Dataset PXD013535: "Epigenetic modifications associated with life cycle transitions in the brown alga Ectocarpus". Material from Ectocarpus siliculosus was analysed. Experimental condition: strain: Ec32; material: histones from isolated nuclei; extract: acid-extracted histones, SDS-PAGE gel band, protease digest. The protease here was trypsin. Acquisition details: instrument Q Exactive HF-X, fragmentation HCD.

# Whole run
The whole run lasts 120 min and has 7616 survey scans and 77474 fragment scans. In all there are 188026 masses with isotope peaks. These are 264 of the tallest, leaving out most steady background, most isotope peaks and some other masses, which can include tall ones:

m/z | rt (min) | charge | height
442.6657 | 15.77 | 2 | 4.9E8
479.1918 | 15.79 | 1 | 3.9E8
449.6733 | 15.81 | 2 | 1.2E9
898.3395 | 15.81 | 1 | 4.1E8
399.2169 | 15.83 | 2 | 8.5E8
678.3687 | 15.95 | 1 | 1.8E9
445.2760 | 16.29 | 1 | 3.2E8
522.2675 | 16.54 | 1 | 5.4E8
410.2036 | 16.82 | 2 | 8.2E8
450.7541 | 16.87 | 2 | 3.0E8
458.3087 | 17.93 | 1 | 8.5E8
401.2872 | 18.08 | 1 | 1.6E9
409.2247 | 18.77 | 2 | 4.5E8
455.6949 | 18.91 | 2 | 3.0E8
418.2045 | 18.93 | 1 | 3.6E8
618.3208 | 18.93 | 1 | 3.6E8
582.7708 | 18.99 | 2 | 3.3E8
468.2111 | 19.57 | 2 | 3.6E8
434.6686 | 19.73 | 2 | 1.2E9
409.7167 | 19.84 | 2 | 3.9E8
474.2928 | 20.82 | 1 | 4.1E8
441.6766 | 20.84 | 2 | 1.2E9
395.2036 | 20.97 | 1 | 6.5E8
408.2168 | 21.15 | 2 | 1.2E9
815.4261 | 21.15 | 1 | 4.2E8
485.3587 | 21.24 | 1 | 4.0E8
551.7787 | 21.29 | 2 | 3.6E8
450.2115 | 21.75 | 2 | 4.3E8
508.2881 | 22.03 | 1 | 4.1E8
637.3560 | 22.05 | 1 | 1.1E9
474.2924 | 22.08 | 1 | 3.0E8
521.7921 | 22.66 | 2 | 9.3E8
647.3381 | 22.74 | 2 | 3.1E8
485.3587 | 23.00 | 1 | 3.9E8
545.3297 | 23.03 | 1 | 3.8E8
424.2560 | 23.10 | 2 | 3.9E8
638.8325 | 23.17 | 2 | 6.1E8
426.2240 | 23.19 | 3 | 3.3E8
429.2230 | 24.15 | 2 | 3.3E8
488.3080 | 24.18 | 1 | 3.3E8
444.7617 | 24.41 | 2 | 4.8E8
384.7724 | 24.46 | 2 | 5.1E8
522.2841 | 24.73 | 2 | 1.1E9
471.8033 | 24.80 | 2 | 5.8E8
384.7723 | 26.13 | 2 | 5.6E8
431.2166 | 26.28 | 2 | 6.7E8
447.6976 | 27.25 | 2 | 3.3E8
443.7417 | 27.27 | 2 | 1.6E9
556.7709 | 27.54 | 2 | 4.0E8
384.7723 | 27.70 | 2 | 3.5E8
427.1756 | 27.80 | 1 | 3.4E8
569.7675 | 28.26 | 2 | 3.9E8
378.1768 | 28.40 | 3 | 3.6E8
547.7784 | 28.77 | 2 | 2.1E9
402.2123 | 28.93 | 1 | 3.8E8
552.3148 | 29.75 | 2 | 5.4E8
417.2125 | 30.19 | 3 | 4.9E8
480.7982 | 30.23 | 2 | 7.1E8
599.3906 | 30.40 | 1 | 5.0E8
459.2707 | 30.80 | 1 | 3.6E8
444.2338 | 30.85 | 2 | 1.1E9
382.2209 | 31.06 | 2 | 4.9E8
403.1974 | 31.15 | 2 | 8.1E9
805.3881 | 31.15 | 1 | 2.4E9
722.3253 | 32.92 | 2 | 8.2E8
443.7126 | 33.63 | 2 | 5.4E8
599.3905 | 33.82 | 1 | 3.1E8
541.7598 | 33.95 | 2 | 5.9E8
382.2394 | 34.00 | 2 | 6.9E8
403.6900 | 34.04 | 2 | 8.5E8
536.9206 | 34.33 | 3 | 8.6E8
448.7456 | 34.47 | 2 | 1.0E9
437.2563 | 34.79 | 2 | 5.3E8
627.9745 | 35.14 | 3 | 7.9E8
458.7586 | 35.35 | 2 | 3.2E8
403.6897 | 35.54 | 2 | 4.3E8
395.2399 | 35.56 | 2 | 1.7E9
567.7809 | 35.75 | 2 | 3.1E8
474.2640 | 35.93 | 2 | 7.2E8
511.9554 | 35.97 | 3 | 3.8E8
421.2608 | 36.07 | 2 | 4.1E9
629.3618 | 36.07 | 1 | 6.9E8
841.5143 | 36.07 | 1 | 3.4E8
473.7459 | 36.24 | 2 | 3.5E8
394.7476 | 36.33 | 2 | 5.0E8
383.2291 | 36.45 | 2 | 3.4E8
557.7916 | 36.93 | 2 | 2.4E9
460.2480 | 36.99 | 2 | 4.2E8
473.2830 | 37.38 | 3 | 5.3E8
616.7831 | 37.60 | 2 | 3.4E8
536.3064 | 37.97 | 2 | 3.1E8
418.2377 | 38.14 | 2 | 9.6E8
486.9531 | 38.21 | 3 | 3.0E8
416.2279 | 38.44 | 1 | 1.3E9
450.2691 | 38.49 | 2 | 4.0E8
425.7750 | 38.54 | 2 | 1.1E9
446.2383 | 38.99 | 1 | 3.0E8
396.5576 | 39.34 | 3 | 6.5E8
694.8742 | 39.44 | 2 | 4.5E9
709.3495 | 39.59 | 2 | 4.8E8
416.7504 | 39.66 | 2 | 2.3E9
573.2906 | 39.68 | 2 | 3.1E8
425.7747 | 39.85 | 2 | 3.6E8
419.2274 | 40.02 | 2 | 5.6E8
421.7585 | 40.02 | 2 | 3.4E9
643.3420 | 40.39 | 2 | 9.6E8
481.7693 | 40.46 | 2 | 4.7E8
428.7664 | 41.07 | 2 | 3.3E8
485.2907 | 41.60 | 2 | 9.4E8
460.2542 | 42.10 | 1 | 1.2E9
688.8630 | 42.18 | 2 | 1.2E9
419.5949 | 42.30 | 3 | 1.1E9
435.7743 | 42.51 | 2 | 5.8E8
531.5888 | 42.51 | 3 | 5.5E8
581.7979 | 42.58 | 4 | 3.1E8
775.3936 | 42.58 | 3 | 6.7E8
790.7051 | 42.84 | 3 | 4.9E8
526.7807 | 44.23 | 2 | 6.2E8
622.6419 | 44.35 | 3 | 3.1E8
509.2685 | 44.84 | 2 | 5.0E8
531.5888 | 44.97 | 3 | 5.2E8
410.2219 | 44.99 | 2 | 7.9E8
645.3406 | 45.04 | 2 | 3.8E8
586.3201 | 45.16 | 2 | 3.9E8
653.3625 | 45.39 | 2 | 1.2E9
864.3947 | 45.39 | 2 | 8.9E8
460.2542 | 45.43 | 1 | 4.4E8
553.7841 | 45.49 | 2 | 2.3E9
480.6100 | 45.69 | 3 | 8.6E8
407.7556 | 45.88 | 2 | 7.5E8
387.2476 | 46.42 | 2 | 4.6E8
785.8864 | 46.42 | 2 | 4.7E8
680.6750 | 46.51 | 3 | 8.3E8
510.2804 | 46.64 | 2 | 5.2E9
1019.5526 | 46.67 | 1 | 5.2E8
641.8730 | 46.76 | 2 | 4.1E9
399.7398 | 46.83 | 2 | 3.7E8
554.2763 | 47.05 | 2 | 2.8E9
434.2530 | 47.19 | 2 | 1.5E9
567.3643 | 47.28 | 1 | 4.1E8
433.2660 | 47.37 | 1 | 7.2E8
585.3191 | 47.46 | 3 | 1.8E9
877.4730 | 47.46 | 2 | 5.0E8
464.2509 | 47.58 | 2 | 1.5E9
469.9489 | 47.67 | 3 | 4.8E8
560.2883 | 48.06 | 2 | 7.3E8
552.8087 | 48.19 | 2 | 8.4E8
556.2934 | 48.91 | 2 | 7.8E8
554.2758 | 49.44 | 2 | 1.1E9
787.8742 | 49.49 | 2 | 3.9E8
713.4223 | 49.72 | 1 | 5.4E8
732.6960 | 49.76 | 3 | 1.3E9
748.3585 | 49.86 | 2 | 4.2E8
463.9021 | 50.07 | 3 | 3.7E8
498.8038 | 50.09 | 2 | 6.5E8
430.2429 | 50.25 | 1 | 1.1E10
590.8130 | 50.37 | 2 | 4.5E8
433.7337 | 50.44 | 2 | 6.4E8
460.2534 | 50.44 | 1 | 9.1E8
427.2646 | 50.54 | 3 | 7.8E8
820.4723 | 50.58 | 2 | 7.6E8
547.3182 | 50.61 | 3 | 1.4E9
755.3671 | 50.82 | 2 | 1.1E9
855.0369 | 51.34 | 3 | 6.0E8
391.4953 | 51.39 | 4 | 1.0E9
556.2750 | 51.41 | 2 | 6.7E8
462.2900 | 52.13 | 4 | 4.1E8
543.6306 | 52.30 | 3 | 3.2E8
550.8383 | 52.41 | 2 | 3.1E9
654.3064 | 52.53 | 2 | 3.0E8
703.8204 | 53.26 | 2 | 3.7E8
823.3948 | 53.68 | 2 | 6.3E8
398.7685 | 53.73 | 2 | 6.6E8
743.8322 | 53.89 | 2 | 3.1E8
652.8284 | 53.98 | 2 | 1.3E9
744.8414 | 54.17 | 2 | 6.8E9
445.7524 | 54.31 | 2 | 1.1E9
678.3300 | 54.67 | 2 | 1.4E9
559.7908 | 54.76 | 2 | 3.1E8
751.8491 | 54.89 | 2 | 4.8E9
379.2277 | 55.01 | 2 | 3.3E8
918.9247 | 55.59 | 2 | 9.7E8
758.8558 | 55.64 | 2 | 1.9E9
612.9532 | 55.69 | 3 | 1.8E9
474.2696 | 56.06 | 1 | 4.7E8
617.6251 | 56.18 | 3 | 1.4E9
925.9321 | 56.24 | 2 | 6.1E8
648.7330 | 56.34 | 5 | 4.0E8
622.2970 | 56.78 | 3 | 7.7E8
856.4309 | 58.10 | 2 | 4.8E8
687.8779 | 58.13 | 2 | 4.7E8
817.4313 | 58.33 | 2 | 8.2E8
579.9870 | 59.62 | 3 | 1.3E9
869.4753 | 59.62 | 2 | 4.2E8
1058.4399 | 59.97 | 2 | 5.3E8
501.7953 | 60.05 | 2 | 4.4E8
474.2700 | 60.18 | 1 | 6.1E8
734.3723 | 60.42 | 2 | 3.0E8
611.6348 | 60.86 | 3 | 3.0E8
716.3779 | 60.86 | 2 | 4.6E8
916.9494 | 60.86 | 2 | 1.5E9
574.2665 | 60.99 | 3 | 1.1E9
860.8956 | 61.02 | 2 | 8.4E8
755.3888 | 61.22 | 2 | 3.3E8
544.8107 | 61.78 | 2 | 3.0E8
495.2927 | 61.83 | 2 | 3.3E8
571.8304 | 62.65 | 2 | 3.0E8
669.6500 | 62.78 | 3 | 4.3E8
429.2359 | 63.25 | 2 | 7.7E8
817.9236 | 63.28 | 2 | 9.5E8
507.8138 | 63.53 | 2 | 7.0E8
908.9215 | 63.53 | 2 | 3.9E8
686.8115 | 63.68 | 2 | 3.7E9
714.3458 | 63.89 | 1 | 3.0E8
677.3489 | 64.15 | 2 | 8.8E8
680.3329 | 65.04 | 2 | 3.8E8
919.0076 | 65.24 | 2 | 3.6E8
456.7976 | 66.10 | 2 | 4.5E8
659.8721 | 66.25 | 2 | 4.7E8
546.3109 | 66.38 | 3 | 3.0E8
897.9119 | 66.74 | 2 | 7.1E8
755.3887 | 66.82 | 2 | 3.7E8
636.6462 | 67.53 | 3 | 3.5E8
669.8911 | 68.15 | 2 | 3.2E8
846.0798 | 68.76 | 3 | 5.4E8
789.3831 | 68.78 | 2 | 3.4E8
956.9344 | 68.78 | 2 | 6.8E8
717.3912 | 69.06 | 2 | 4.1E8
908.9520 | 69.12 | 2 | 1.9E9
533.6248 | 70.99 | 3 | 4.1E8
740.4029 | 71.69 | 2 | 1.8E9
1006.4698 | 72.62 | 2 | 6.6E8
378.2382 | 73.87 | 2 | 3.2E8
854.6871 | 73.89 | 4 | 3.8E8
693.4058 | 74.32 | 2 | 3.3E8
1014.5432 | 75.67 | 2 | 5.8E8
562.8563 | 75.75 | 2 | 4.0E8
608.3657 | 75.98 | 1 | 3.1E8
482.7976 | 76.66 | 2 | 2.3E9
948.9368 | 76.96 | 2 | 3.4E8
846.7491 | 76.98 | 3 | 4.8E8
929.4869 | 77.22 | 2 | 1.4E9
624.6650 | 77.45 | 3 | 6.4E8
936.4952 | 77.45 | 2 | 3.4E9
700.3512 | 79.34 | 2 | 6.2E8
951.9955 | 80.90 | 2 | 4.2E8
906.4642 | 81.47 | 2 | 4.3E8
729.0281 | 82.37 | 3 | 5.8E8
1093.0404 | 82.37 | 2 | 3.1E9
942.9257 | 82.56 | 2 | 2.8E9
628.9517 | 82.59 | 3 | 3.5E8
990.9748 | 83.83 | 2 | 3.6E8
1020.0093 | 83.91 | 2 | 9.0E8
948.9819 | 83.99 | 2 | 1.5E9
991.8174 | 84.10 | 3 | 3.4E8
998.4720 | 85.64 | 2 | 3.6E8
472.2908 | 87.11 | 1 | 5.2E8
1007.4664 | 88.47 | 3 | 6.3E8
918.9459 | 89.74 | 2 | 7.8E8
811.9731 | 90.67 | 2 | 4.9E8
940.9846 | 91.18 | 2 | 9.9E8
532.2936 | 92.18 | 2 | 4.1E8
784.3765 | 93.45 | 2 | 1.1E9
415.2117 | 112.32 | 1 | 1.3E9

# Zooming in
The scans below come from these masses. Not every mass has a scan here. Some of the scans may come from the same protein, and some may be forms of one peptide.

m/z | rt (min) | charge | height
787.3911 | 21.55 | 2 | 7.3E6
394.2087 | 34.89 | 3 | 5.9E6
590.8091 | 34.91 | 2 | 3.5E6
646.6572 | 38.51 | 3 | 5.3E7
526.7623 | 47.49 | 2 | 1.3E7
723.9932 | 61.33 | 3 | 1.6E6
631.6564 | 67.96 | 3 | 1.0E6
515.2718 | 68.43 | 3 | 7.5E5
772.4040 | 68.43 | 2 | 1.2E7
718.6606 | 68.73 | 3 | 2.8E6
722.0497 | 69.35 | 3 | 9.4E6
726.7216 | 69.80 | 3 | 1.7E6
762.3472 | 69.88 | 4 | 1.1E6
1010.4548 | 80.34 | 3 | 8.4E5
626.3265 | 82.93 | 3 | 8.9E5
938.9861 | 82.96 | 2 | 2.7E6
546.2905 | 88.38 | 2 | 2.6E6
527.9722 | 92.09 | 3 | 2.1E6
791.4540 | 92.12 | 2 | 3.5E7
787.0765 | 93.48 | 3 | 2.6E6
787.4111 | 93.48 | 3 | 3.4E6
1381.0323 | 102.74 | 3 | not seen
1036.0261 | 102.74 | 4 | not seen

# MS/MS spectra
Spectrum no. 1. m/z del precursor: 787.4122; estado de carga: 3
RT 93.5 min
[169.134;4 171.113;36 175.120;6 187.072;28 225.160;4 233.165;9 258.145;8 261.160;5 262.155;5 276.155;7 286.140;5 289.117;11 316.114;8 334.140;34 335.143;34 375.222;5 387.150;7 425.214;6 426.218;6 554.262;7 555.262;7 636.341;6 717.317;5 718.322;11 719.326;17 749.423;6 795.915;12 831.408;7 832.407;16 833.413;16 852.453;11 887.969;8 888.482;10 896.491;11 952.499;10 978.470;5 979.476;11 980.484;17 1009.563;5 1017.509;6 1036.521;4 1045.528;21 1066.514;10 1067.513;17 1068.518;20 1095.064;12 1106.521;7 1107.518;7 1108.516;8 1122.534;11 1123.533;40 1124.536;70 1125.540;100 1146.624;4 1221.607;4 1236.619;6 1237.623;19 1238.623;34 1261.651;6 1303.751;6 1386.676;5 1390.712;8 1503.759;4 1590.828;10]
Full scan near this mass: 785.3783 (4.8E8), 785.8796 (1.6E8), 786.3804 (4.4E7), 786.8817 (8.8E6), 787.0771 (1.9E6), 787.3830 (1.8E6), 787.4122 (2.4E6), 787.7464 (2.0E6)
Matched peaks: 171.11 (b2) | 1045.53 (y18++) | 795.92 (y13++) | 1095.06 (y19++) | 852.45 (y14++) | 896.49 (y7) | 952.50 (y16++) | 1590.83 (y13) | 1390.71 (y11) | 887.97 (y15++) | 316.11 (int(GEE)) | 258.15 (y2-H2O) | 276.16 (y2) | 387.15 (int(GEEA)) | 1261.65 (y10) | 636.34 (y5) | 749.42 (y6) | 1009.56 (y8) | 286.14 (int(VGE)) | 375.22 (y3) | 1146.62 (y9) | 1503.76 (y12) | 1036.52 (y18-H2O++)
Call: AVVGEEALSLEDHLFLNFVEK selected as M+1 - confident, 99%
Source protein: Vacuolar proton pump subunit B (Esi_0111_0009, D8LCT6)

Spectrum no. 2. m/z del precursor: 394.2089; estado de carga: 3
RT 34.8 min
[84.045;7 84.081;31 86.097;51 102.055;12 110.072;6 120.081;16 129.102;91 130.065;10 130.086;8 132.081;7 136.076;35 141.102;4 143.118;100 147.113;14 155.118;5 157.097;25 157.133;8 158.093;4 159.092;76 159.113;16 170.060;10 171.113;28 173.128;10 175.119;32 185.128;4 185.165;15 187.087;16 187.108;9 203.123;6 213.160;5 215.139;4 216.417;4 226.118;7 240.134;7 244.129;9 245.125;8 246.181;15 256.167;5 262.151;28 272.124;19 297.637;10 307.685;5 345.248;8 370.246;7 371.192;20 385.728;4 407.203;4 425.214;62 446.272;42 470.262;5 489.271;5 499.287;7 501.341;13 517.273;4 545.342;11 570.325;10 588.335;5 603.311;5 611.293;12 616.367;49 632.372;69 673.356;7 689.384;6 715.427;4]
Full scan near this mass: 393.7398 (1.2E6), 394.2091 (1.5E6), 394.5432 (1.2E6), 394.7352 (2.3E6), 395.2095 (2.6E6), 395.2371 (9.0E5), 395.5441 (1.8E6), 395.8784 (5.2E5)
Matched peaks: 159.09 (W immonium) | 425.21 (y3) | 86.10 (L/I immonium) | 136.08 (Y immonium) | 175.12 (y1) | 84.08 (K-NH3 immonium) | 262.15 (y2) | 371.19 (int(QLE)) | 611.29 (y4) | 102.06 (E immonium) | 297.64 (y4-NH3++) | 570.33 (b5) | 245.13 (y2-NH3) | 84.05 (E-H2O immonium) | 370.25 (b3) | 240.13 (b2-NH3) | 499.29 (b4) | 407.20 (y3-H2O) | 158.09 (y1-NH3)
Call: KQLEAWYSR - confident, 99%
Source protein: Vacuolar proton pump subunit B (Esi_0111_0009, D8LCT6)

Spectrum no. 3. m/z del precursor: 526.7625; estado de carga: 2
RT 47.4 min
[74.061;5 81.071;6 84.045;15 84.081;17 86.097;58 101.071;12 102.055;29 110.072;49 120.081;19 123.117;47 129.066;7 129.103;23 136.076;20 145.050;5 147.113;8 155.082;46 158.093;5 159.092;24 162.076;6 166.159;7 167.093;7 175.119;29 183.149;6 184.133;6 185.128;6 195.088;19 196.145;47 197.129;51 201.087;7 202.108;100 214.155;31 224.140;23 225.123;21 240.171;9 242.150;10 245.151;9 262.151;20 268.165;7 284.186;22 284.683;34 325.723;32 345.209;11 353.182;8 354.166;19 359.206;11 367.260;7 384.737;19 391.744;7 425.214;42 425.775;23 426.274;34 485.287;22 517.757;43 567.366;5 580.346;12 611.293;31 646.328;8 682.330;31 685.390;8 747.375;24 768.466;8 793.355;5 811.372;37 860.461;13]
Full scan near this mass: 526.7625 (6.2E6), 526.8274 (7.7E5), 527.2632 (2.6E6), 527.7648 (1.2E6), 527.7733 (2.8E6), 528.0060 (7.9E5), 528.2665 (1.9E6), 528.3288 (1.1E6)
Against scan 2, this peptide measures about 128.09 Da lighter. Shared peaks include that scan's y1, y2, y3 and y4. Moved by the same mass: scan 2's b3 to 242.15 (b2 here).
Matched peaks: 86.10 (L/I immonium) | 517.76 (precursor-H2O++) | 425.21 (y3) | 811.37 (y6) | 682.33 (y5) | 214.16 (a2) | 611.29 (y4) | 102.06 (E immonium) | 175.12 (y1) | 159.09 (W immonium) | 224.14 (b2-H2O) | 225.12 (b2-NH3) | 262.15 (y2) | 136.08 (Y immonium) | 354.17 (b3-NH3) | 84.05 (E-H2O immonium) | 101.07 (a1) | 242.15 (b2) | 353.18 (b3-H2O) | 158.09 (y1-NH3) | 793.36 (y6-H2O)
Call: QLEAWYSR - confident, 99%
Source protein: Vacuolar proton pump subunit B (Esi_0111_0009, D8LCT6)

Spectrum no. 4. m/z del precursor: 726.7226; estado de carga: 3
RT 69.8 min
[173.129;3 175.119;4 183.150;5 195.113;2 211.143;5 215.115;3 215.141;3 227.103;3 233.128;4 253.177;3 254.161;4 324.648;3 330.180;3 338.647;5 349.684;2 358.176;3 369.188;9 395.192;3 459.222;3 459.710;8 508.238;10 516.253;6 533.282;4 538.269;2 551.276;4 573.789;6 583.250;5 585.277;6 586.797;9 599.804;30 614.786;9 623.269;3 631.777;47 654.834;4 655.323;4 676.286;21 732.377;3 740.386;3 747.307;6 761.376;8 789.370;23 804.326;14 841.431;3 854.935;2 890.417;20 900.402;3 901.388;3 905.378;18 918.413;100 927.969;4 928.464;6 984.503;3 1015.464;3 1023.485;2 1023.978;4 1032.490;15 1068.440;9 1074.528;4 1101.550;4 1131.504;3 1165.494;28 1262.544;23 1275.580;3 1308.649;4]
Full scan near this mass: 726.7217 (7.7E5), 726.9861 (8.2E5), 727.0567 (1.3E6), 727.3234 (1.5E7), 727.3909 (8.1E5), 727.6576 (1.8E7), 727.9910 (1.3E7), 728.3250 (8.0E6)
Matched peaks: 928.46 (y17++ 13C) | 183.15 (a2) | 211.14 (b2) | 927.97 (y17++) | 1308.65 (y11) | 654.83 (y11++) | 175.12 (y1) | 1074.53 (y9) | 358.18 (y6-NH3++) | 732.38 (y6) | 984.50 (y18++)
Call: IPLFSAAGLPHNEVAAQIC(+71.04)R - doubtful, 35%
Source protein: Vacuolar proton pump subunit B (Esi_0111_0009, D8LCT6), if the peptide is right

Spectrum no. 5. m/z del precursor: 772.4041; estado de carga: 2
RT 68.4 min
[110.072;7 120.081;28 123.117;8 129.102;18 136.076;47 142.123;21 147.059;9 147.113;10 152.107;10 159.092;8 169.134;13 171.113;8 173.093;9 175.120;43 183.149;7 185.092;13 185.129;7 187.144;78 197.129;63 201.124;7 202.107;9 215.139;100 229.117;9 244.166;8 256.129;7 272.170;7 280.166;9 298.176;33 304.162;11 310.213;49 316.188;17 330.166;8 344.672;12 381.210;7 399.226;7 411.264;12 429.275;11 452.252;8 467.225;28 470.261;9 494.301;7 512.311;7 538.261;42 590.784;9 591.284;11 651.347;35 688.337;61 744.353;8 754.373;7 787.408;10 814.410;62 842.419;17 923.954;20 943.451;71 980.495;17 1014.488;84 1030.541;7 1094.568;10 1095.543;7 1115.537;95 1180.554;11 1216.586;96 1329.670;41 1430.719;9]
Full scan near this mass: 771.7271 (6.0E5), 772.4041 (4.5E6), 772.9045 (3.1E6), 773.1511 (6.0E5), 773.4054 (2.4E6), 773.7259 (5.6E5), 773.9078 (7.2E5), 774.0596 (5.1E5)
Matched peaks: 215.14 (b2) | 1216.59 (y10) | 1115.54 (y9) | 1014.49 (y8) | 187.14 (a2) | 943.45 (y7) | 197.13 (b2-H2O) | 814.41 (y6) | 310.21 (b3-H2O) | 136.08 (Y immonium) | 175.12 (y1) | 538.26 (y4) | 1329.67 (y11) | 651.35 (y5) | 298.18 (int(TLT-H2O)) | 467.23 (y3) | 316.19 (int(TLT)) | 411.26 (b4-H2O) | 304.16 (y2) | 429.28 (b4) | 1430.72 (y12) | 173.09 (int(TA)) | 512.31 (b5-H2O) | 185.13 (int(LA))
Call: LTLTTAEYLAYER - confident, 99%
Source protein: Vacuolar proton pump subunit B (Esi_0111_0009, D8LCT6)

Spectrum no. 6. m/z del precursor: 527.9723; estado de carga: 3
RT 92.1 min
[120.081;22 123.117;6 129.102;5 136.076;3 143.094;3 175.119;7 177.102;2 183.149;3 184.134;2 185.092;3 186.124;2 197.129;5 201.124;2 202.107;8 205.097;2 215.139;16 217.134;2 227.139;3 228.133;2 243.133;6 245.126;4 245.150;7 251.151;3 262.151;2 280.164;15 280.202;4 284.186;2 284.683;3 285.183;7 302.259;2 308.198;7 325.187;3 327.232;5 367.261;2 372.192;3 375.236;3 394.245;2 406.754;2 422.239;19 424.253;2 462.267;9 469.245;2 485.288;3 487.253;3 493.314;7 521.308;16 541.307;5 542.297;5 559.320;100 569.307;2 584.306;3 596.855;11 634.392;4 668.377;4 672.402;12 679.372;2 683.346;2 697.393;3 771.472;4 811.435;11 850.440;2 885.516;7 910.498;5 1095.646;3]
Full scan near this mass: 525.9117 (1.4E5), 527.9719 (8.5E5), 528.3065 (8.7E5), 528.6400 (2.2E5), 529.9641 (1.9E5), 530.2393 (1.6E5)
Matched peaks: 559.32 (y5) | 120.08 (F immonium) | 422.24 (int(PPIN)) | 521.31 (int(PPINV)) | 215.14 (a2) | 280.16 (y5++) | 672.40 (y6) | 596.86 (y11++) | 811.44 (b7) | 462.27 (y4) | 308.20 (int(PPI)) | 175.12 (y1) | 885.52 (y8) | 243.13 (b2) | 910.50 (b8) | 542.30 (y5-NH3) | 541.31 (y5-H2O) | 771.47 (y7) | 634.39 (int(PPINVL)) | 245.13 (y2-NH3) | 1095.65 (y10) | 697.39 (b6) | 487.25 (b4) | 372.19 (b3-H2O) | 584.31 (b5) | 325.19 (int(PIN)) | 375.24 (y3) | 185.09 (int(PS)) | 424.25 (int(PINV)) | 201.12 (int(SL)) | 228.13 (int(IN)) | 262.15 (y2) | 469.25 (b4-H2O) | 679.37 (b6-H2O)
Call: EIFPPINVLPSLSR - confident, 99%
Source protein: Vacuolar proton pump subunit B (Esi_0111_0009, D8LCT6)

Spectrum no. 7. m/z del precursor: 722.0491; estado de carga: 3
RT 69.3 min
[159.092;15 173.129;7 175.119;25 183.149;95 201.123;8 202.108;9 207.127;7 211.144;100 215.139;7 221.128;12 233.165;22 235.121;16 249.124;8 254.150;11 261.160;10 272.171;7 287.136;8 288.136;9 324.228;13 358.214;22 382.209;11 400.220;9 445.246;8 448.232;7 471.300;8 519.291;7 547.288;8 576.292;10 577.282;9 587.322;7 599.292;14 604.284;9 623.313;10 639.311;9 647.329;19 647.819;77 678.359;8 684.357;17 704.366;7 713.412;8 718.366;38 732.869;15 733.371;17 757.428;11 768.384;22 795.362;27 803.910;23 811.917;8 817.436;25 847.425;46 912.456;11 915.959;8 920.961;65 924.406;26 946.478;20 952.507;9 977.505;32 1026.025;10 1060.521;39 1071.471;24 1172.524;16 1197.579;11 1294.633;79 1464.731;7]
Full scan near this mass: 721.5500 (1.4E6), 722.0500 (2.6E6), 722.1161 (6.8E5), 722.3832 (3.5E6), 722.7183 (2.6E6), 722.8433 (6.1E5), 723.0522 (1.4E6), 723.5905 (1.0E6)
Matched peaks: 211.14 (b2) | 183.15 (a2) | 1294.63 (y11) | 647.82 (y11++) | 920.96 (y17++) | 847.43 (y16++) | 1060.52 (y9) | 718.37 (y6) | 977.51 (y18++) | 175.12 (y1) | 817.44 (y7) | 803.91 (y15++) | 358.21 (int(PLF)) | 233.17 (int(LF-CO)) | 768.38 (y14++) | 946.48 (y8) | 647.33 (y5) | 684.36 (y19+++) | 733.37 (y13++ 13C) | 235.12 (int(PH)) | 732.87 (y13++) | 599.29 (y10++) | 324.23 (b3) | 1197.58 (y10) | 757.43 (b8) | 1026.03 (y19++) | 261.16 (int(LF)) | 576.29 (y4) | 639.31 (y11-NH3++) | 445.25 (int(PLFS)) | 287.14 (int(SAAG)) | 471.30 (b4) | 587.32 (int(PLFSAA)) | 704.37 (y12++) | 448.23 (y3) | 1464.73 (y13)
Call: IPLFSAAGLPHNEVAAQIC(+57.02)R - confident, 99%
Source protein: Vacuolar proton pump subunit B (Esi_0111_0009, D8LCT6)

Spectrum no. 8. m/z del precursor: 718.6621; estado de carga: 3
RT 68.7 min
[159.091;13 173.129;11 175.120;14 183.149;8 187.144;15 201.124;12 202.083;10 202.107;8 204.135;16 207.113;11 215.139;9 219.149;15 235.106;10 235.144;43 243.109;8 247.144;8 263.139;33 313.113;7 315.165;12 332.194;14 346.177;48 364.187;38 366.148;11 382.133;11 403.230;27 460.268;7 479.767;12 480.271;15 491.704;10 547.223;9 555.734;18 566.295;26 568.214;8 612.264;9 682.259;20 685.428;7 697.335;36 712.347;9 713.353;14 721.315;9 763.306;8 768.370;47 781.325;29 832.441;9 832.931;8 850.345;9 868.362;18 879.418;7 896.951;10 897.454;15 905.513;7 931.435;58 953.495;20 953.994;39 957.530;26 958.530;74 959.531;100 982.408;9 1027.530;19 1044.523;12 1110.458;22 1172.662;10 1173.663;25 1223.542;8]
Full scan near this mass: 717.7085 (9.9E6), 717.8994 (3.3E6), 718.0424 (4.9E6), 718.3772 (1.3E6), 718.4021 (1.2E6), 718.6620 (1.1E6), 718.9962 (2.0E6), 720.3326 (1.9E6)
Matched peaks: 931.44 (y8) | 768.37 (y7) | 697.34 (y6) | 781.33 (b6) | 403.23 (y4) | 566.30 (y5) | 1110.46 (b9) | 682.26 (b5) | 868.36 (b7) | 555.73 (b9++) | 204.14 (y2) | 332.19 (y3) | 159.09 (W immonium) | 1044.52 (y9) | 315.17 (y3-NH3) | 366.15 (int(YAM)) | 382.13 (b3) | 491.70 (b8++) | 850.35 (b7-H2O) | 547.22 (b9-NH3++) | 982.41 (b8) | 568.21 (b4) | 1223.54 (b10) | 763.31 (b6-H2O)
Call: EDHWNVSNQLYAMYAQGK - confident, 99%
Source protein: Vacuolar proton pump subunit B (Esi_0111_0009, D8LCT6)

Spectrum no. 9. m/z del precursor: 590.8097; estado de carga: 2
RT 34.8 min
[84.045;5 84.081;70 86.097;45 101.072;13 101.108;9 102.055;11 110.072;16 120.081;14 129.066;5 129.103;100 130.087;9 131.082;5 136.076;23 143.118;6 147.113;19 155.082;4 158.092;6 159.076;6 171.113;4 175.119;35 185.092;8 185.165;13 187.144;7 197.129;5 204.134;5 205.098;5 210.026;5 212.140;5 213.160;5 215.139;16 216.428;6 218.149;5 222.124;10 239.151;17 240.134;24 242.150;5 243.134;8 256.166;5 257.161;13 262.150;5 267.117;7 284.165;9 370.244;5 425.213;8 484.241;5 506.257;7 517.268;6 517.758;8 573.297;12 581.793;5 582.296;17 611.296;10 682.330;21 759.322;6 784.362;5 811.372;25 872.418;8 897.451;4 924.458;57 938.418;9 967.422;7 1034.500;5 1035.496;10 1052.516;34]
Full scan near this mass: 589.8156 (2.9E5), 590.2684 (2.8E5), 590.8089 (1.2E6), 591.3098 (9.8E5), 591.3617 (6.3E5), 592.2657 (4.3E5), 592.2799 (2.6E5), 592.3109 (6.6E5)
The same neutral mass as scan 2, at another charge and at about the same time. Shared peaks include scan 2's b3, y1, y2, y3 and y4.
Matched peaks: 84.08 (K-NH3 immonium) | 924.46 (y7) | 86.10 (L/I immonium) | 175.12 (y1) | 1052.52 (y8) | 811.37 (y6) | 240.13 (b2-NH3) | 136.08 (Y immonium) | 682.33 (y5) | 582.30 (precursor-NH3++) | 239.15 (b2-H2O) | 215.14 (int(LE-CO)) | 257.16 (b2) | 101.07 (Q immonium) | 102.06 (E immonium) | 611.30 (y4) | 1035.50 (y8-NH3) | 101.11 (a1) | 425.21 (y3) | 243.13 (int(LE)) | 517.76 (y8-H2O++) | 158.09 (y1-NH3) | 262.15 (y2) | 242.15 (int(QL)) | 84.05 (E-H2O immonium) | 370.24 (b3) | 1034.50 (y8-H2O)
Call: KQLEAWYSR - confident, 99%
Source protein: Vacuolar proton pump subunit B (Esi_0111_0009, D8LCT6)

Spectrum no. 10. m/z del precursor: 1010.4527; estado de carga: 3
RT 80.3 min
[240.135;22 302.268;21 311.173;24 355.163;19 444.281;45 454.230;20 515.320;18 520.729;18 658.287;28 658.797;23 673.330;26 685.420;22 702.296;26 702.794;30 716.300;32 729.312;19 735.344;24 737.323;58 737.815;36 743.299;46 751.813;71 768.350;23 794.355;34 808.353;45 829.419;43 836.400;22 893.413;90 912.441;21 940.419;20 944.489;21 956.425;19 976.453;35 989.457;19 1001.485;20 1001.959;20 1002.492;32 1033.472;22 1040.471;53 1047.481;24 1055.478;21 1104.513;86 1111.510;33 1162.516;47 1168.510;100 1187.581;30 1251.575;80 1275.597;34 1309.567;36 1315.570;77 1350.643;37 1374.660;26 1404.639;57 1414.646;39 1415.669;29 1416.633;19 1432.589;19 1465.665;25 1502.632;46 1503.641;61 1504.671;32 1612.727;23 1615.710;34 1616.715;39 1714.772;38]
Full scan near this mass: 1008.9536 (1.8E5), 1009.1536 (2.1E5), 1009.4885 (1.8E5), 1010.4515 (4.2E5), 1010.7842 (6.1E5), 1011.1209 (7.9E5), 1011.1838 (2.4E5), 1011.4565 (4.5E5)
Matched peaks: 1168.51 (y11) | 893.41 (y8) | 1104.51 (y11-CH4SO) | 1251.58 (y12-CH4SO) | 1315.57 (y12) | 751.81 (b13++) | 1503.64 (b13 13C) | 737.32 (y6) | 1040.47 (y9) | 1502.63 (b13) | 743.30 (b13-NH3++) | 808.35 (b14++) | 829.42 (y8-CH4SO) | 1616.72 (b14 13C) | 1414.65 (y13) | 1714.77 (b15) | 1350.64 (y13-CH4SO) | 976.45 (y9-CH4SO) | 1615.71 (b14) | 716.30 (b12++) | 658.29 (y12++) | 673.33 (y6-CH4SO) | 836.40 (y7) | 240.14 (b2) | 940.42 (b8) | 454.23 (b4) | 355.16 (b3) | 520.73 (y9++)
Call: (-17.03)-QKDVFDSHDDNFAIVFGAM(+15.99)GVNM(+15.99)ETAR - confident, 99%
Source protein: Vacuolar proton pump subunit B (Esi_0111_0009, D8LCT6)
Further peaks fit a co-eluting peptide: LSSSAAVEIEQELNDMGAR, charge 2, m/z 1010.49; its peaks: 1033.47 (y9) | 1162.52 (y10) | 1275.60 (y11) | 1404.64 (y12)

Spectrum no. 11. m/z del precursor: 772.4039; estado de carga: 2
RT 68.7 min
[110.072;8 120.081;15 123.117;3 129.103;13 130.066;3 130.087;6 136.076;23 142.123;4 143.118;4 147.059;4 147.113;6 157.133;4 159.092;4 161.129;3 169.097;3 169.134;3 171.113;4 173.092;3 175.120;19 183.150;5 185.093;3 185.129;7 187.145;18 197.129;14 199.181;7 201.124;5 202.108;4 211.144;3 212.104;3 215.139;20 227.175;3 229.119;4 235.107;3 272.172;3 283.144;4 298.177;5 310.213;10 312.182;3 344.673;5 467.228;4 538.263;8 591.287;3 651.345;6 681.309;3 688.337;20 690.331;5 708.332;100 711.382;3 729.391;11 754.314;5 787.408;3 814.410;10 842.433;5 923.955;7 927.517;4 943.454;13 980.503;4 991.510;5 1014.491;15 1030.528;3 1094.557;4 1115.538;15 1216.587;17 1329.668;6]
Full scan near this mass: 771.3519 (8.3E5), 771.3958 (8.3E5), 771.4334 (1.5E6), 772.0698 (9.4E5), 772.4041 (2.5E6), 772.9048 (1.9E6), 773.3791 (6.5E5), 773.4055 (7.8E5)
The same precursor as scan 5 and at about the same time. Recurring here: that scan's y4, y5, y6, y7, y8, y9, y10 and y11.
Matched peaks: 136.08 (Y immonium) | 215.14 (b2) | 175.12 (y1) | 187.15 (a2) | 1216.59 (y10) | 1115.54 (y9) | 1014.49 (y8) | 197.13 (b2-H2O) | 943.45 (y7) | 814.41 (y6) | 310.21 (b3-H2O) | 538.26 (y4) | 1329.67 (y11) | 651.35 (y5) | 467.23 (y3)
Call: LTLTTAEYLAYER - confident, 99%
Source protein: Vacuolar proton pump subunit B (Esi_0111_0009, D8LCT6)

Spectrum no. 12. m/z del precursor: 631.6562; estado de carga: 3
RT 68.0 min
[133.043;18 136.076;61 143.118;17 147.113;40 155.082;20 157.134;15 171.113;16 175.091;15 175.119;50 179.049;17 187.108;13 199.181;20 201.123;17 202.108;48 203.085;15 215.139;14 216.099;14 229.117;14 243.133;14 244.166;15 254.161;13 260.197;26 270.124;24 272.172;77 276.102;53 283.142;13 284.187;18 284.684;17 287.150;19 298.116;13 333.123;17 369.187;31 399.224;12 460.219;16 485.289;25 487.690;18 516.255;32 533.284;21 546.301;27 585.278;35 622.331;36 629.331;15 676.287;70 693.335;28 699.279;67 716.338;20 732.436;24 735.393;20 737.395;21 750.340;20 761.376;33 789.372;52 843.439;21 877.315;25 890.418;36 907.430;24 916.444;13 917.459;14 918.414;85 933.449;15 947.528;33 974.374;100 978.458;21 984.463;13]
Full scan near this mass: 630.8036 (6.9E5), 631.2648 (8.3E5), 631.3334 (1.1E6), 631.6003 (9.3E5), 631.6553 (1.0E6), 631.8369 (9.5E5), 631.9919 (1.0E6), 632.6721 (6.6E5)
Matched peaks: 175.12 (y1) | 693.34 (y6) | 546.30 (y5) | 907.43 (y8) | 843.44 (y8-CH4SO) | 203.09 (b2) | 175.09 (a2)
Call: AMIQTGISAIDVM(+15.99)NSVAR - fairly confident, 90%
Source protein: Vacuolar proton pump subunit B (Esi_0111_0009, D8LCT6)

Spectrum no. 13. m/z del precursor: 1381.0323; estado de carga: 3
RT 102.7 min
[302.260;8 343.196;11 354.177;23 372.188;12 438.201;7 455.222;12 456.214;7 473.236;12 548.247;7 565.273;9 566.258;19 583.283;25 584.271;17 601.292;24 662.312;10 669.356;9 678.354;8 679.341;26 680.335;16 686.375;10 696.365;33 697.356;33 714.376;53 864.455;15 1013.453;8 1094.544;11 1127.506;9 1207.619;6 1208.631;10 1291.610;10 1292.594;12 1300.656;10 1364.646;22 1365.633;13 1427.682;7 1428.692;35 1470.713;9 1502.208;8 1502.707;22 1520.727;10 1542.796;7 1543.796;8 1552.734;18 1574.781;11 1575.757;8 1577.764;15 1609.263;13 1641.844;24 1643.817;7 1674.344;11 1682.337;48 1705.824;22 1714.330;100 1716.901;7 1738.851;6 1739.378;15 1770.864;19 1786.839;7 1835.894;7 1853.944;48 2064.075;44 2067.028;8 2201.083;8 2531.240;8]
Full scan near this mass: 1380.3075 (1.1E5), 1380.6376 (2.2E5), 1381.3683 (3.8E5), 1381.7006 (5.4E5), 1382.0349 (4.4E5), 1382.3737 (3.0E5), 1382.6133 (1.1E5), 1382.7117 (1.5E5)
Matched peaks: 1714.33 (y30++) | 714.38 (b7) | 1853.94 (y16) | 2064.08 (y18) | 1428.69 (y25++) | 697.36 (b7-NH3) | 696.37 (b7-H2O) | 583.28 (b6-H2O) | 1641.84 (y14) | 601.29 (b6) | 354.18 (b4-H2O) | 1502.71 (y26++ 13C) | 1705.82 (y30-NH3++) | 1552.73 (y27++) | 584.27 (b6-NH3) | 864.46 (y7) | 1609.26 (y28++) | 473.24 (b5) | 455.22 (b5-H2O) | 372.19 (b4) | 1574.78 (b29++) | 343.20 (int(ITQ)) | 1094.54 (y9) | 686.38 (a7) | 2201.08 (y19) | 1502.21 (y26++) | 1835.89 (y16-H2O) | 456.21 (b5-NH3) | 1207.62 (y10) | 1738.85 (y15-H2O)
Call: NGSITQLPILTM(+15.99)PNDDITHPIPDLTGYITEGQIYLDR - fairly confident, 90%
Source protein: Vacuolar proton pump subunit B (Esi_0111_0009, D8LCT6)

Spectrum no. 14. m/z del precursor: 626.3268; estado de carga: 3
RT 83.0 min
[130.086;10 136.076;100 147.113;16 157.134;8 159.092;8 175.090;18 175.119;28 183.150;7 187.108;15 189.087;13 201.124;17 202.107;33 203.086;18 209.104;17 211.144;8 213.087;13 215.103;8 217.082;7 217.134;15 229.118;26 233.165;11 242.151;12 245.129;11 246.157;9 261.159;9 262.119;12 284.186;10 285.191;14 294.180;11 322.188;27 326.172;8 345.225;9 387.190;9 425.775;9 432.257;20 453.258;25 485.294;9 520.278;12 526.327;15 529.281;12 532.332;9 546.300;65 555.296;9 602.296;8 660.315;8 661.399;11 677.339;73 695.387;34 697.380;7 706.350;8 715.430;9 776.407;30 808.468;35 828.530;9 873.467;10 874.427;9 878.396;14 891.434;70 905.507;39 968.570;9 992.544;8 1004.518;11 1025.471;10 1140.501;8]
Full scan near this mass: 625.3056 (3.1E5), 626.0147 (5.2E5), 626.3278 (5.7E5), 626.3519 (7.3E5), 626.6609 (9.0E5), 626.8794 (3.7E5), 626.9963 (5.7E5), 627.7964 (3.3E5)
Compared with scan 12, this peptide measures about 15.99 Da lighter. The peaks in common include scan 12's b2, y1 and y5. Moved by the same mass: scan 12's y6 to 677.34, y8 to 891.43.
Matched peaks: 677.34 (y6) | 891.43 (y8) | 546.30 (y5) | 776.41 (y7) | 175.12 (y1) | 432.26 (y4) | 175.09 (a2) | 203.09 (b2) | 1004.52 (y9) | 387.19 (int(SAID)) | 345.23 (y3) | 246.16 (y2) | 660.32 (y6-NH3) | 602.30 (b6)
Call: AMIQTGISAIDVMNSVAR - confident, 99%
Source protein: Vacuolar proton pump subunit B (Esi_0111_0009, D8LCT6)

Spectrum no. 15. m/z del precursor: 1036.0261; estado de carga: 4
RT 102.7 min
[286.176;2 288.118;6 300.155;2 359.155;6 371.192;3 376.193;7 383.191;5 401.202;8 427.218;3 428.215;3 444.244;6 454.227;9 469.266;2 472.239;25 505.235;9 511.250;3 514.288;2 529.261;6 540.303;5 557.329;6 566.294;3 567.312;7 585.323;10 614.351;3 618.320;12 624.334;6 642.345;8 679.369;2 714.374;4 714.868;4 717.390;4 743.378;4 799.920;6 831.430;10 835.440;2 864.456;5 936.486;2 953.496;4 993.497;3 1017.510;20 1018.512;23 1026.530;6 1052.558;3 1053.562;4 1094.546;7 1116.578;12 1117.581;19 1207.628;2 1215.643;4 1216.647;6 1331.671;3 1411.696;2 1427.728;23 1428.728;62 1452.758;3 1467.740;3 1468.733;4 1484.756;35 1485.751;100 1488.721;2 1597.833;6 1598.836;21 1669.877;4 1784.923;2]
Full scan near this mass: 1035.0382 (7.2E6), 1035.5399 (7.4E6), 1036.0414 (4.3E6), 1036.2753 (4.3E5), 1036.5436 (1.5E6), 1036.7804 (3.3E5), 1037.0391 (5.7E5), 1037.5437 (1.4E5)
Same neutral mass as scan 13, in a different charge state and at about the same time. The peaks in common include scan 13's b7, y7, y9 and y10.
Matched peaks: 1428.73 (y25++) | 1427.73 (y12) | 1094.55 (y9) | 864.46 (y7) | 714.37 (b7) | 1467.74 (b27++) | 566.29 (y4) | 993.50 (y8) | 679.37 (y5) | 1207.63 (y10)
Call: NGSITQLPILTM(+15.99)PNDDITHPIPDLTGYITEGQIYLDR - fairly confident, 90%
Source protein: Vacuolar proton pump subunit B (Esi_0111_0009, D8LCT6)
Further peaks fit a co-eluting peptide: ALTDALGPDVVWNVLENSR, charge 2, m/z 1035.04; its peaks: 286.18 (b3) | 376.19 (y3) | 401.20 (b4) | 472.24 (b5) | 505.24 (y4) | 585.32 (b6) | 618.32 (y5) | 642.35 (b7) | 717.39 (y6) | 831.43 (y7) | 953.50 (b10) | 1017.51 (y8) | 1052.56 (b11) | 1116.58 (y9) | 1215.64 (y10) | 1484.76 (y13) | 1597.83 (y14)

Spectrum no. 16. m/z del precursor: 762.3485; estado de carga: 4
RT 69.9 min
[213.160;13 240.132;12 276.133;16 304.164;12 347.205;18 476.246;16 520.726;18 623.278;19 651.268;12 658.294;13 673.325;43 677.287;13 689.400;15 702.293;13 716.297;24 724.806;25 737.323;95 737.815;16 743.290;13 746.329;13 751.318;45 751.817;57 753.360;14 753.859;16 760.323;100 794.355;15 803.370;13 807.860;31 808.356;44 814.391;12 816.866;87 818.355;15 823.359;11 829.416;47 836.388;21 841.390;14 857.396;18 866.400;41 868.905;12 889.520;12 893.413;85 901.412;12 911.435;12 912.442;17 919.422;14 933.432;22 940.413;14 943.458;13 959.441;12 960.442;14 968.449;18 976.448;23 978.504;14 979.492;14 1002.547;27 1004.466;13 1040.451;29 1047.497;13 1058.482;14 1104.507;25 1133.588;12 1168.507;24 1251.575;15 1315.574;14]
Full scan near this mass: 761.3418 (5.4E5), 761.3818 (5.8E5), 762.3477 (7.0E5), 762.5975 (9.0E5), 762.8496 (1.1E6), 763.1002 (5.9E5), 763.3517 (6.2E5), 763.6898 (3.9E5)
Against scan 10, this peptide measures about 17.03 Da heavier. Shared peaks include scan 10's y6, y7, y8, y9, y9++, y11, y12 and y12++. Moved by the same mass, divided by the ion's charge: scan 10's b12++ to 724.81, b13++ to 760.32, b14++ to 816.87.
Matched peaks: 760.32 (b13++) | 737.32 (y6) | 816.87 (b14++) | 893.41 (y8) | 751.82 (b13-NH3++) | 829.42 (y8-CH4SO) | 751.32 (b13-H2O++) | 808.36 (b14-NH3++) | 673.33 (y6-CH4SO) | 866.40 (b15++) | 807.86 (b14-H2O++) | 1040.45 (y9) | 1104.51 (y11-CH4SO) | 724.81 (b12++) | 1168.51 (y11) | 716.30 (b12-NH3++) | 976.45 (y9-CH4SO) | 836.39 (y7) | 623.28 (y5) | 520.73 (y9++) | 347.21 (y3) | 968.45 (b17++) | 857.40 (b15-H2O++) | 276.13 (int(FGA)) | 476.25 (y4) | 1251.58 (y12-CH4SO) | 1315.57 (y12) | 940.41 (b8-NH3) | 658.29 (y12++) | 213.16 (int(IV)) | 240.13 (b2-NH3) | 959.44 (b17-H2O++) | 304.16 (int(VFG)) | 651.27 (b11++)
Call: QKDVFDSHDDNFAIVFGAM(+15.99)GVNM(+15.99)ETAR - confident, 99%
Source protein: Vacuolar proton pump subunit B (Esi_0111_0009, D8LCT6)

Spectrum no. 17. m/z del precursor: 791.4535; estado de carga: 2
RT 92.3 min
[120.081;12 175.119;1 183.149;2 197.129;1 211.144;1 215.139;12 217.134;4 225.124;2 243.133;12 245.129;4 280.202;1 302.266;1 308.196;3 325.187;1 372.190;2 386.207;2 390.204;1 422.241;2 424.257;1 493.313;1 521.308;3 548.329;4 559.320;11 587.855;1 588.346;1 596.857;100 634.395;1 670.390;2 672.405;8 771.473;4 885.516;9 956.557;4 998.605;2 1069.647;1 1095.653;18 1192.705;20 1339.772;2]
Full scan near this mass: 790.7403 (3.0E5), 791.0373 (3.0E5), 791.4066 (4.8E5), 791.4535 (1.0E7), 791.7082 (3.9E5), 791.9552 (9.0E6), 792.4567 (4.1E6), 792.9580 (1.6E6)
The same neutral mass as scan 6, at another charge and at about the same time. Shared peaks include that scan's b2, y1, y5, y6, y7, y8, y10 and y11++.
Matched peaks: 596.86 (y11++) | 1192.71 (y11) | 1095.65 (y10) | 120.08 (F immonium) | 243.13 (b2) | 215.14 (a2) | 559.32 (y5) | 885.52 (y8) | 672.41 (y6) | 548.33 (y10++) | 217.13 (int(FP-CO)) | 245.13 (int(FP)) | 771.47 (y7) | 308.20 (int(PPI)) | 521.31 (int(PPINV)) | 998.61 (y9) | 183.15 (int(PI-CO)) | 1339.77 (y12) | 422.24 (int(PPIN)) | 225.12 (b2-H2O) | 670.39 (y12++) | 372.19 (b3-H2O) | 175.12 (y1) | 211.14 (int(PI)) | 424.26 (int(PINV)) | 588.35 (y11-NH3++) | 634.40 (int(PPINVL)) | 325.19 (int(PIN)) | 390.20 (b3) | 587.86 (y11-H2O++)
Call: EIFPPINVLPSLSR - confident, 99%
Source protein: Vacuolar proton pump subunit B (Esi_0111_0009, D8LCT6)

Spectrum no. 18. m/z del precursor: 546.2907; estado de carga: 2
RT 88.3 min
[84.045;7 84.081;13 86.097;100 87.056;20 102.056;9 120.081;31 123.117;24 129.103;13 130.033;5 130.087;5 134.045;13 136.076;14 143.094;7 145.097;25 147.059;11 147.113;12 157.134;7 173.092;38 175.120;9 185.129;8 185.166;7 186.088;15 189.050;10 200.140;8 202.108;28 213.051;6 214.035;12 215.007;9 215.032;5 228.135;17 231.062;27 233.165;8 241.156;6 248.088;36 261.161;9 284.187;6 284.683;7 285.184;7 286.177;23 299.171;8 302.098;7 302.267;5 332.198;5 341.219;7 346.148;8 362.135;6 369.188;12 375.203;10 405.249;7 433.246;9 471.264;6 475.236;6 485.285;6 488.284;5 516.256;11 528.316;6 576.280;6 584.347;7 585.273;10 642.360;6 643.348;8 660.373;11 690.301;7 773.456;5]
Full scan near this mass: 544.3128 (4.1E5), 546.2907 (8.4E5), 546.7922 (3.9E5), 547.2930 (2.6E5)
Matched peaks: 86.10 (L/I immonium) | 173.09 (b2) | 248.09 (y2) | 120.08 (F immonium) | 231.06 (y2-NH3) | 145.10 (a2) | 286.18 (b3) | 87.06 (N immonium) | 228.14 (int(LN)) | 186.09 (int(AN)) | 134.05 (y1) | 660.37 (b6) | 375.20 (int(FLN)) | 433.25 (b4) | 261.16 (int(LF)) | 200.14 (int(LN-CO)) | 643.35 (b6-NH3) | 233.17 (int(LF-CO)) | 185.13 (int(AL)) | 299.17 (int(NLA)) | 341.22 (int(LNL)) | 405.25 (a4) | 302.10 (y3-NH3) | 157.13 (int(AL-CO)) | 528.32 (b5-H2O) | 642.36 (b6-H2O) | 488.28 (int(LFLN)) | 773.46 (b7) | 332.20 (int(ALF))
Call: TALFLNLAND - confident, 99%
Source protein: Vacuolar proton pump subunit B (Esi_0111_0009, D8LCT6)

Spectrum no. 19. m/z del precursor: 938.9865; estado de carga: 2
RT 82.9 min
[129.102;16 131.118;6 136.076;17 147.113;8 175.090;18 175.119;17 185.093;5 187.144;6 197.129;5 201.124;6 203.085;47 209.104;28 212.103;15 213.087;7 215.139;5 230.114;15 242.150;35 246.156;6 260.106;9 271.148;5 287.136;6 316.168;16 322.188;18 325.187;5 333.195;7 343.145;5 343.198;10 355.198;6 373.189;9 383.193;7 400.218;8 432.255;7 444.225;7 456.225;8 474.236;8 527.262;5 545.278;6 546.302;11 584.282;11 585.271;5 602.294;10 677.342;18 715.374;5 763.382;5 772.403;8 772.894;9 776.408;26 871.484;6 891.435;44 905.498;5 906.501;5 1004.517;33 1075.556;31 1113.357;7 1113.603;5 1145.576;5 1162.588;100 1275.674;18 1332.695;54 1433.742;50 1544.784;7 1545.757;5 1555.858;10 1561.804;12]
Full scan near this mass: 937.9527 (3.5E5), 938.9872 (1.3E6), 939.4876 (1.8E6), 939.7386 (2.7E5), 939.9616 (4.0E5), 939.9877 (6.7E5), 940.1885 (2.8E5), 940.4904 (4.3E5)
The same neutral mass as scan 14, at another charge and at about the same time. The peaks in common include that scan's y1, y2, y4, y5, y6, y7, y8 and y9.
Matched peaks: 1162.59 (y11) | 1332.70 (y13) | 1433.74 (y14) | 203.09 (b2) | 891.44 (y8) | 242.15 (int(IQ)) | 1004.52 (y9) | 1075.56 (y10) | 776.41 (y7) | 175.09 (a2) | 677.34 (y6) | 1275.67 (y12) | 175.12 (y1) | 316.17 (b3) | 212.10 (int(QT-H2O)) | 230.11 (int(QT)) | 1561.80 (y15) | 546.30 (y5) | 584.28 (b6-H2O) | 602.29 (b6) | 343.20 (int(IQT)) | 373.19 (int(MIQ)) | 772.89 (y15-NH3++) | 772.40 (y15-H2O++) | 400.22 (int(IQTG)) | 474.24 (int(MIQT)) | 1544.78 (y15-NH3) | 444.23 (b4) | 432.26 (y4) | 545.28 (b5) | 287.14 (int(QTG)) | 246.16 (y2) | 201.12 (int(IS)) | 325.19 (int(IQT-H2O)) | 585.27 (b6-NH3) | 527.26 (b5-H2O) | 715.37 (b7) | 1145.58 (y11-NH3)
Call: AMIQTGISAIDVMNSVAR - confident, 99%
Source protein: Vacuolar proton pump subunit B (Esi_0111_0009, D8LCT6)

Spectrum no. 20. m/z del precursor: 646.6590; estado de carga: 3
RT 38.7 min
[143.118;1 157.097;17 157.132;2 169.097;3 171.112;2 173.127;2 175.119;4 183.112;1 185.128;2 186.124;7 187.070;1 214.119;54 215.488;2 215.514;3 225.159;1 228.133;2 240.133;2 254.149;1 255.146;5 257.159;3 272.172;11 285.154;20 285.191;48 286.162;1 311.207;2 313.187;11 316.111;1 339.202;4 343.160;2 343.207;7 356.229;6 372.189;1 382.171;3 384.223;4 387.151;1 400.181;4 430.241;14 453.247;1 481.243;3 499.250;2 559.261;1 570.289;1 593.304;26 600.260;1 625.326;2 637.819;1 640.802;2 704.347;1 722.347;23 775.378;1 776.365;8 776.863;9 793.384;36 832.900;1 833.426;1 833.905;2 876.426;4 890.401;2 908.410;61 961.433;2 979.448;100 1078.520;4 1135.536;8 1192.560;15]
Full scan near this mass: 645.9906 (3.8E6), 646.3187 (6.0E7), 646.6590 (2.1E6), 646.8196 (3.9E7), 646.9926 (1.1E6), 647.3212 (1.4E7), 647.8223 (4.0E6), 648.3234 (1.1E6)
Matched peaks: no assignments
Call: unknown

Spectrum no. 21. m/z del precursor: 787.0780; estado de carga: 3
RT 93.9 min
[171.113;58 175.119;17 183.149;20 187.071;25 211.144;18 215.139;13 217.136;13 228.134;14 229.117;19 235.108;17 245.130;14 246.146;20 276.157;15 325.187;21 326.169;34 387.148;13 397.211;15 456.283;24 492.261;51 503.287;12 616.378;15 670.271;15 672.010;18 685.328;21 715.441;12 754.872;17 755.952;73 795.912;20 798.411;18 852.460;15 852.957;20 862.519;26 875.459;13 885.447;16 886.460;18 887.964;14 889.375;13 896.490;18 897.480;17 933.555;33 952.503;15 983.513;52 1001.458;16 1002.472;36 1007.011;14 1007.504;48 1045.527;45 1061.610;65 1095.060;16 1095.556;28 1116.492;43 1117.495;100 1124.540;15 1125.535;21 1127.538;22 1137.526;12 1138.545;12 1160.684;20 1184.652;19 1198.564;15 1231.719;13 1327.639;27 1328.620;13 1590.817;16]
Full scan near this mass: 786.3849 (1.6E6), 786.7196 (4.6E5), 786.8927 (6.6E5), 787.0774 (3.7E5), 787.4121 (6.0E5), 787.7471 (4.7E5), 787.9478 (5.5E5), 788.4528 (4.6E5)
Matched peaks: 171.11 (b2) | 1045.53 (y18++) | 1095.56 (y19++ 13C) | 852.96 (y14++ 13C) | 795.91 (y13++) | 896.49 (y7) | 1590.82 (y13) | 1095.06 (y19++) | 952.50 (y16++) | 276.16 (y2) | 852.46 (y14++) | 887.96 (y15++)
Call: AVVGEEALSLEDHLFLNFVEK - fairly confident, 90%
Source protein: Vacuolar proton pump subunit B (Esi_0111_0009, D8LCT6)

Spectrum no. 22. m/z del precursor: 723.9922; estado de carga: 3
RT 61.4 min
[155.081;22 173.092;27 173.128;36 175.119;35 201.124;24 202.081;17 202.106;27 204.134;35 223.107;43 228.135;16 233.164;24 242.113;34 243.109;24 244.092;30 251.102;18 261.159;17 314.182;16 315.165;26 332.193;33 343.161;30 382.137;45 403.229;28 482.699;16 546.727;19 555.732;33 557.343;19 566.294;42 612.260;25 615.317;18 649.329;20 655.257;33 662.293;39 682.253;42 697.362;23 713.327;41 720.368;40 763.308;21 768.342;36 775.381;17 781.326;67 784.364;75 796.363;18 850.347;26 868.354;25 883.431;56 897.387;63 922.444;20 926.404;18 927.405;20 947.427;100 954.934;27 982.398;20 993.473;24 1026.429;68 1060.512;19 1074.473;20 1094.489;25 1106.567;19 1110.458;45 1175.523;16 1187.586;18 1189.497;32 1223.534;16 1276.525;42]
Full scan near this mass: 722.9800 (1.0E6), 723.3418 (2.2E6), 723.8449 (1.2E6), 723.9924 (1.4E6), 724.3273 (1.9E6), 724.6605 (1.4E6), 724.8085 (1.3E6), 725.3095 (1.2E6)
Against scan 8, this peptide measures about 15.99 Da heavier. The peaks in common include scan 8's b8, b9, b9++, b10, y2, y3, y4 and y5. Shifted by that mass: scan 8's y6 to 713.33, y7 to 784.36, y8 to 947.43, y9 to 1060.51.
Matched peaks: 947.43 (y8) | 784.36 (y7) | 781.33 (b6) | 883.43 (y8-CH4SO) | 382.14 (b3) | 1110.46 (b9) | 566.29 (y5) | 682.25 (b5) | 713.33 (y6) | 720.37 (y7-CH4SO) | 204.13 (y2) | 555.73 (b9++) | 332.19 (y3) | 403.23 (y4) | 954.93 (y16-NH3++) | 315.17 (y3-NH3) | 850.35 (b7-H2O) | 868.35 (b7) | 243.11 (int(NQ)) | 763.31 (b6-H2O) | 649.33 (y6-CH4SO) | 982.40 (b8) | 546.73 (b9-H2O++) | 1060.51 (y9) | 202.08 (int(SN)) | 482.70 (b8-H2O++) | 1223.53 (b10) | 314.18 (y3-H2O)
Call: EDHWNVSNQLYAM(+15.99)YAQGK - confident, 99%
Source protein: Vacuolar proton pump subunit B (Esi_0111_0009, D8LCT6)

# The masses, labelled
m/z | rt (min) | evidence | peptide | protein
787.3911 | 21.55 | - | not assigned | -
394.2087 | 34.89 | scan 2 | KQLEAWYSR | Vacuolar proton pump subunit B (D8LCT6)
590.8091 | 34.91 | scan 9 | KQLEAWYSR | Vacuolar proton pump subunit B (D8LCT6)
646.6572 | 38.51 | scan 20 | not assigned | -
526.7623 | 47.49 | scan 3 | QLEAWYSR | Vacuolar proton pump subunit B (D8LCT6)
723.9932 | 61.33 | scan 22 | EDHWNVSNQLYAM(+15.99)YAQGK | Vacuolar proton pump subunit B (D8LCT6)
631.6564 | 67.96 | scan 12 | AMIQTGISAIDVM(+15.99)NSVAR | Vacuolar proton pump subunit B (D8LCT6)
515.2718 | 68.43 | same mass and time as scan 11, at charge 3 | LTLTTAEYLAYER | Vacuolar proton pump subunit B (D8LCT6)
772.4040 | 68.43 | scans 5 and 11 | LTLTTAEYLAYER | Vacuolar proton pump subunit B (D8LCT6)
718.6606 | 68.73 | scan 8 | EDHWNVSNQLYAMYAQGK | Vacuolar proton pump subunit B (D8LCT6)
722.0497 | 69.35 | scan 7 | IPLFSAAGLPHNEVAAQIC(+57.02)R | Vacuolar proton pump subunit B (D8LCT6)
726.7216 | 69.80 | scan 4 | IPLFSAAGLPHNEVAAQIC(+71.04)R (only a guess) | Vacuolar proton pump subunit B (D8LCT6), if the peptide is right
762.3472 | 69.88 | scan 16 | QKDVFDSHDDNFAIVFGAM(+15.99)GVNM(+15.99)ETAR | Vacuolar proton pump subunit B (D8LCT6)
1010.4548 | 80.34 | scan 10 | (-17.03)-QKDVFDSHDDNFAIVFGAM(+15.99)GVNM(+15.99)ETAR | Vacuolar proton pump subunit B (D8LCT6)
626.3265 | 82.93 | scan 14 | AMIQTGISAIDVMNSVAR | Vacuolar proton pump subunit B (D8LCT6)
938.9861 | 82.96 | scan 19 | AMIQTGISAIDVMNSVAR | Vacuolar proton pump subunit B (D8LCT6)
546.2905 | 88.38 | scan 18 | TALFLNLAND | Vacuolar proton pump subunit B (D8LCT6)
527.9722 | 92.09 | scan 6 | EIFPPINVLPSLSR | Vacuolar proton pump subunit B (D8LCT6)
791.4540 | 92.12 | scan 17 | EIFPPINVLPSLSR | Vacuolar proton pump subunit B (D8LCT6)
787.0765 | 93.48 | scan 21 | AVVGEEALSLEDHLFLNFVEK | Vacuolar proton pump subunit B (D8LCT6)
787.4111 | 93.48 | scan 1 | AVVGEEALSLEDHLFLNFVEK selected as M+1 | Vacuolar proton pump subunit B (D8LCT6)
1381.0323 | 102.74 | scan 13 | NGSITQLPILTM(+15.99)PNDDITHPIPDLTGYITEGQIYLDR | Vacuolar proton pump subunit B (D8LCT6)
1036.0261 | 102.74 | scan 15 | NGSITQLPILTM(+15.99)PNDDITHPIPDLTGYITEGQIYLDR | Vacuolar proton pump subunit B (D8LCT6)

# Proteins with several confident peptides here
- Scans 1, 2, 3, 5, 6, 7, 8, 9, 10, 11, 12, 13, 14, 15, 16, 17, 18, 19, 21 and 22: 11 peptides of Vacuolar proton pump subunit B (Esi_0111_0009, D8LCT6). These scans cover residues 148-165, 169-188, 195-221, 227-236, 247-259, 315-351, 357-370, 383-400, 407-427 and 468-476 of its 497 residues. Scan 4 may belong here too.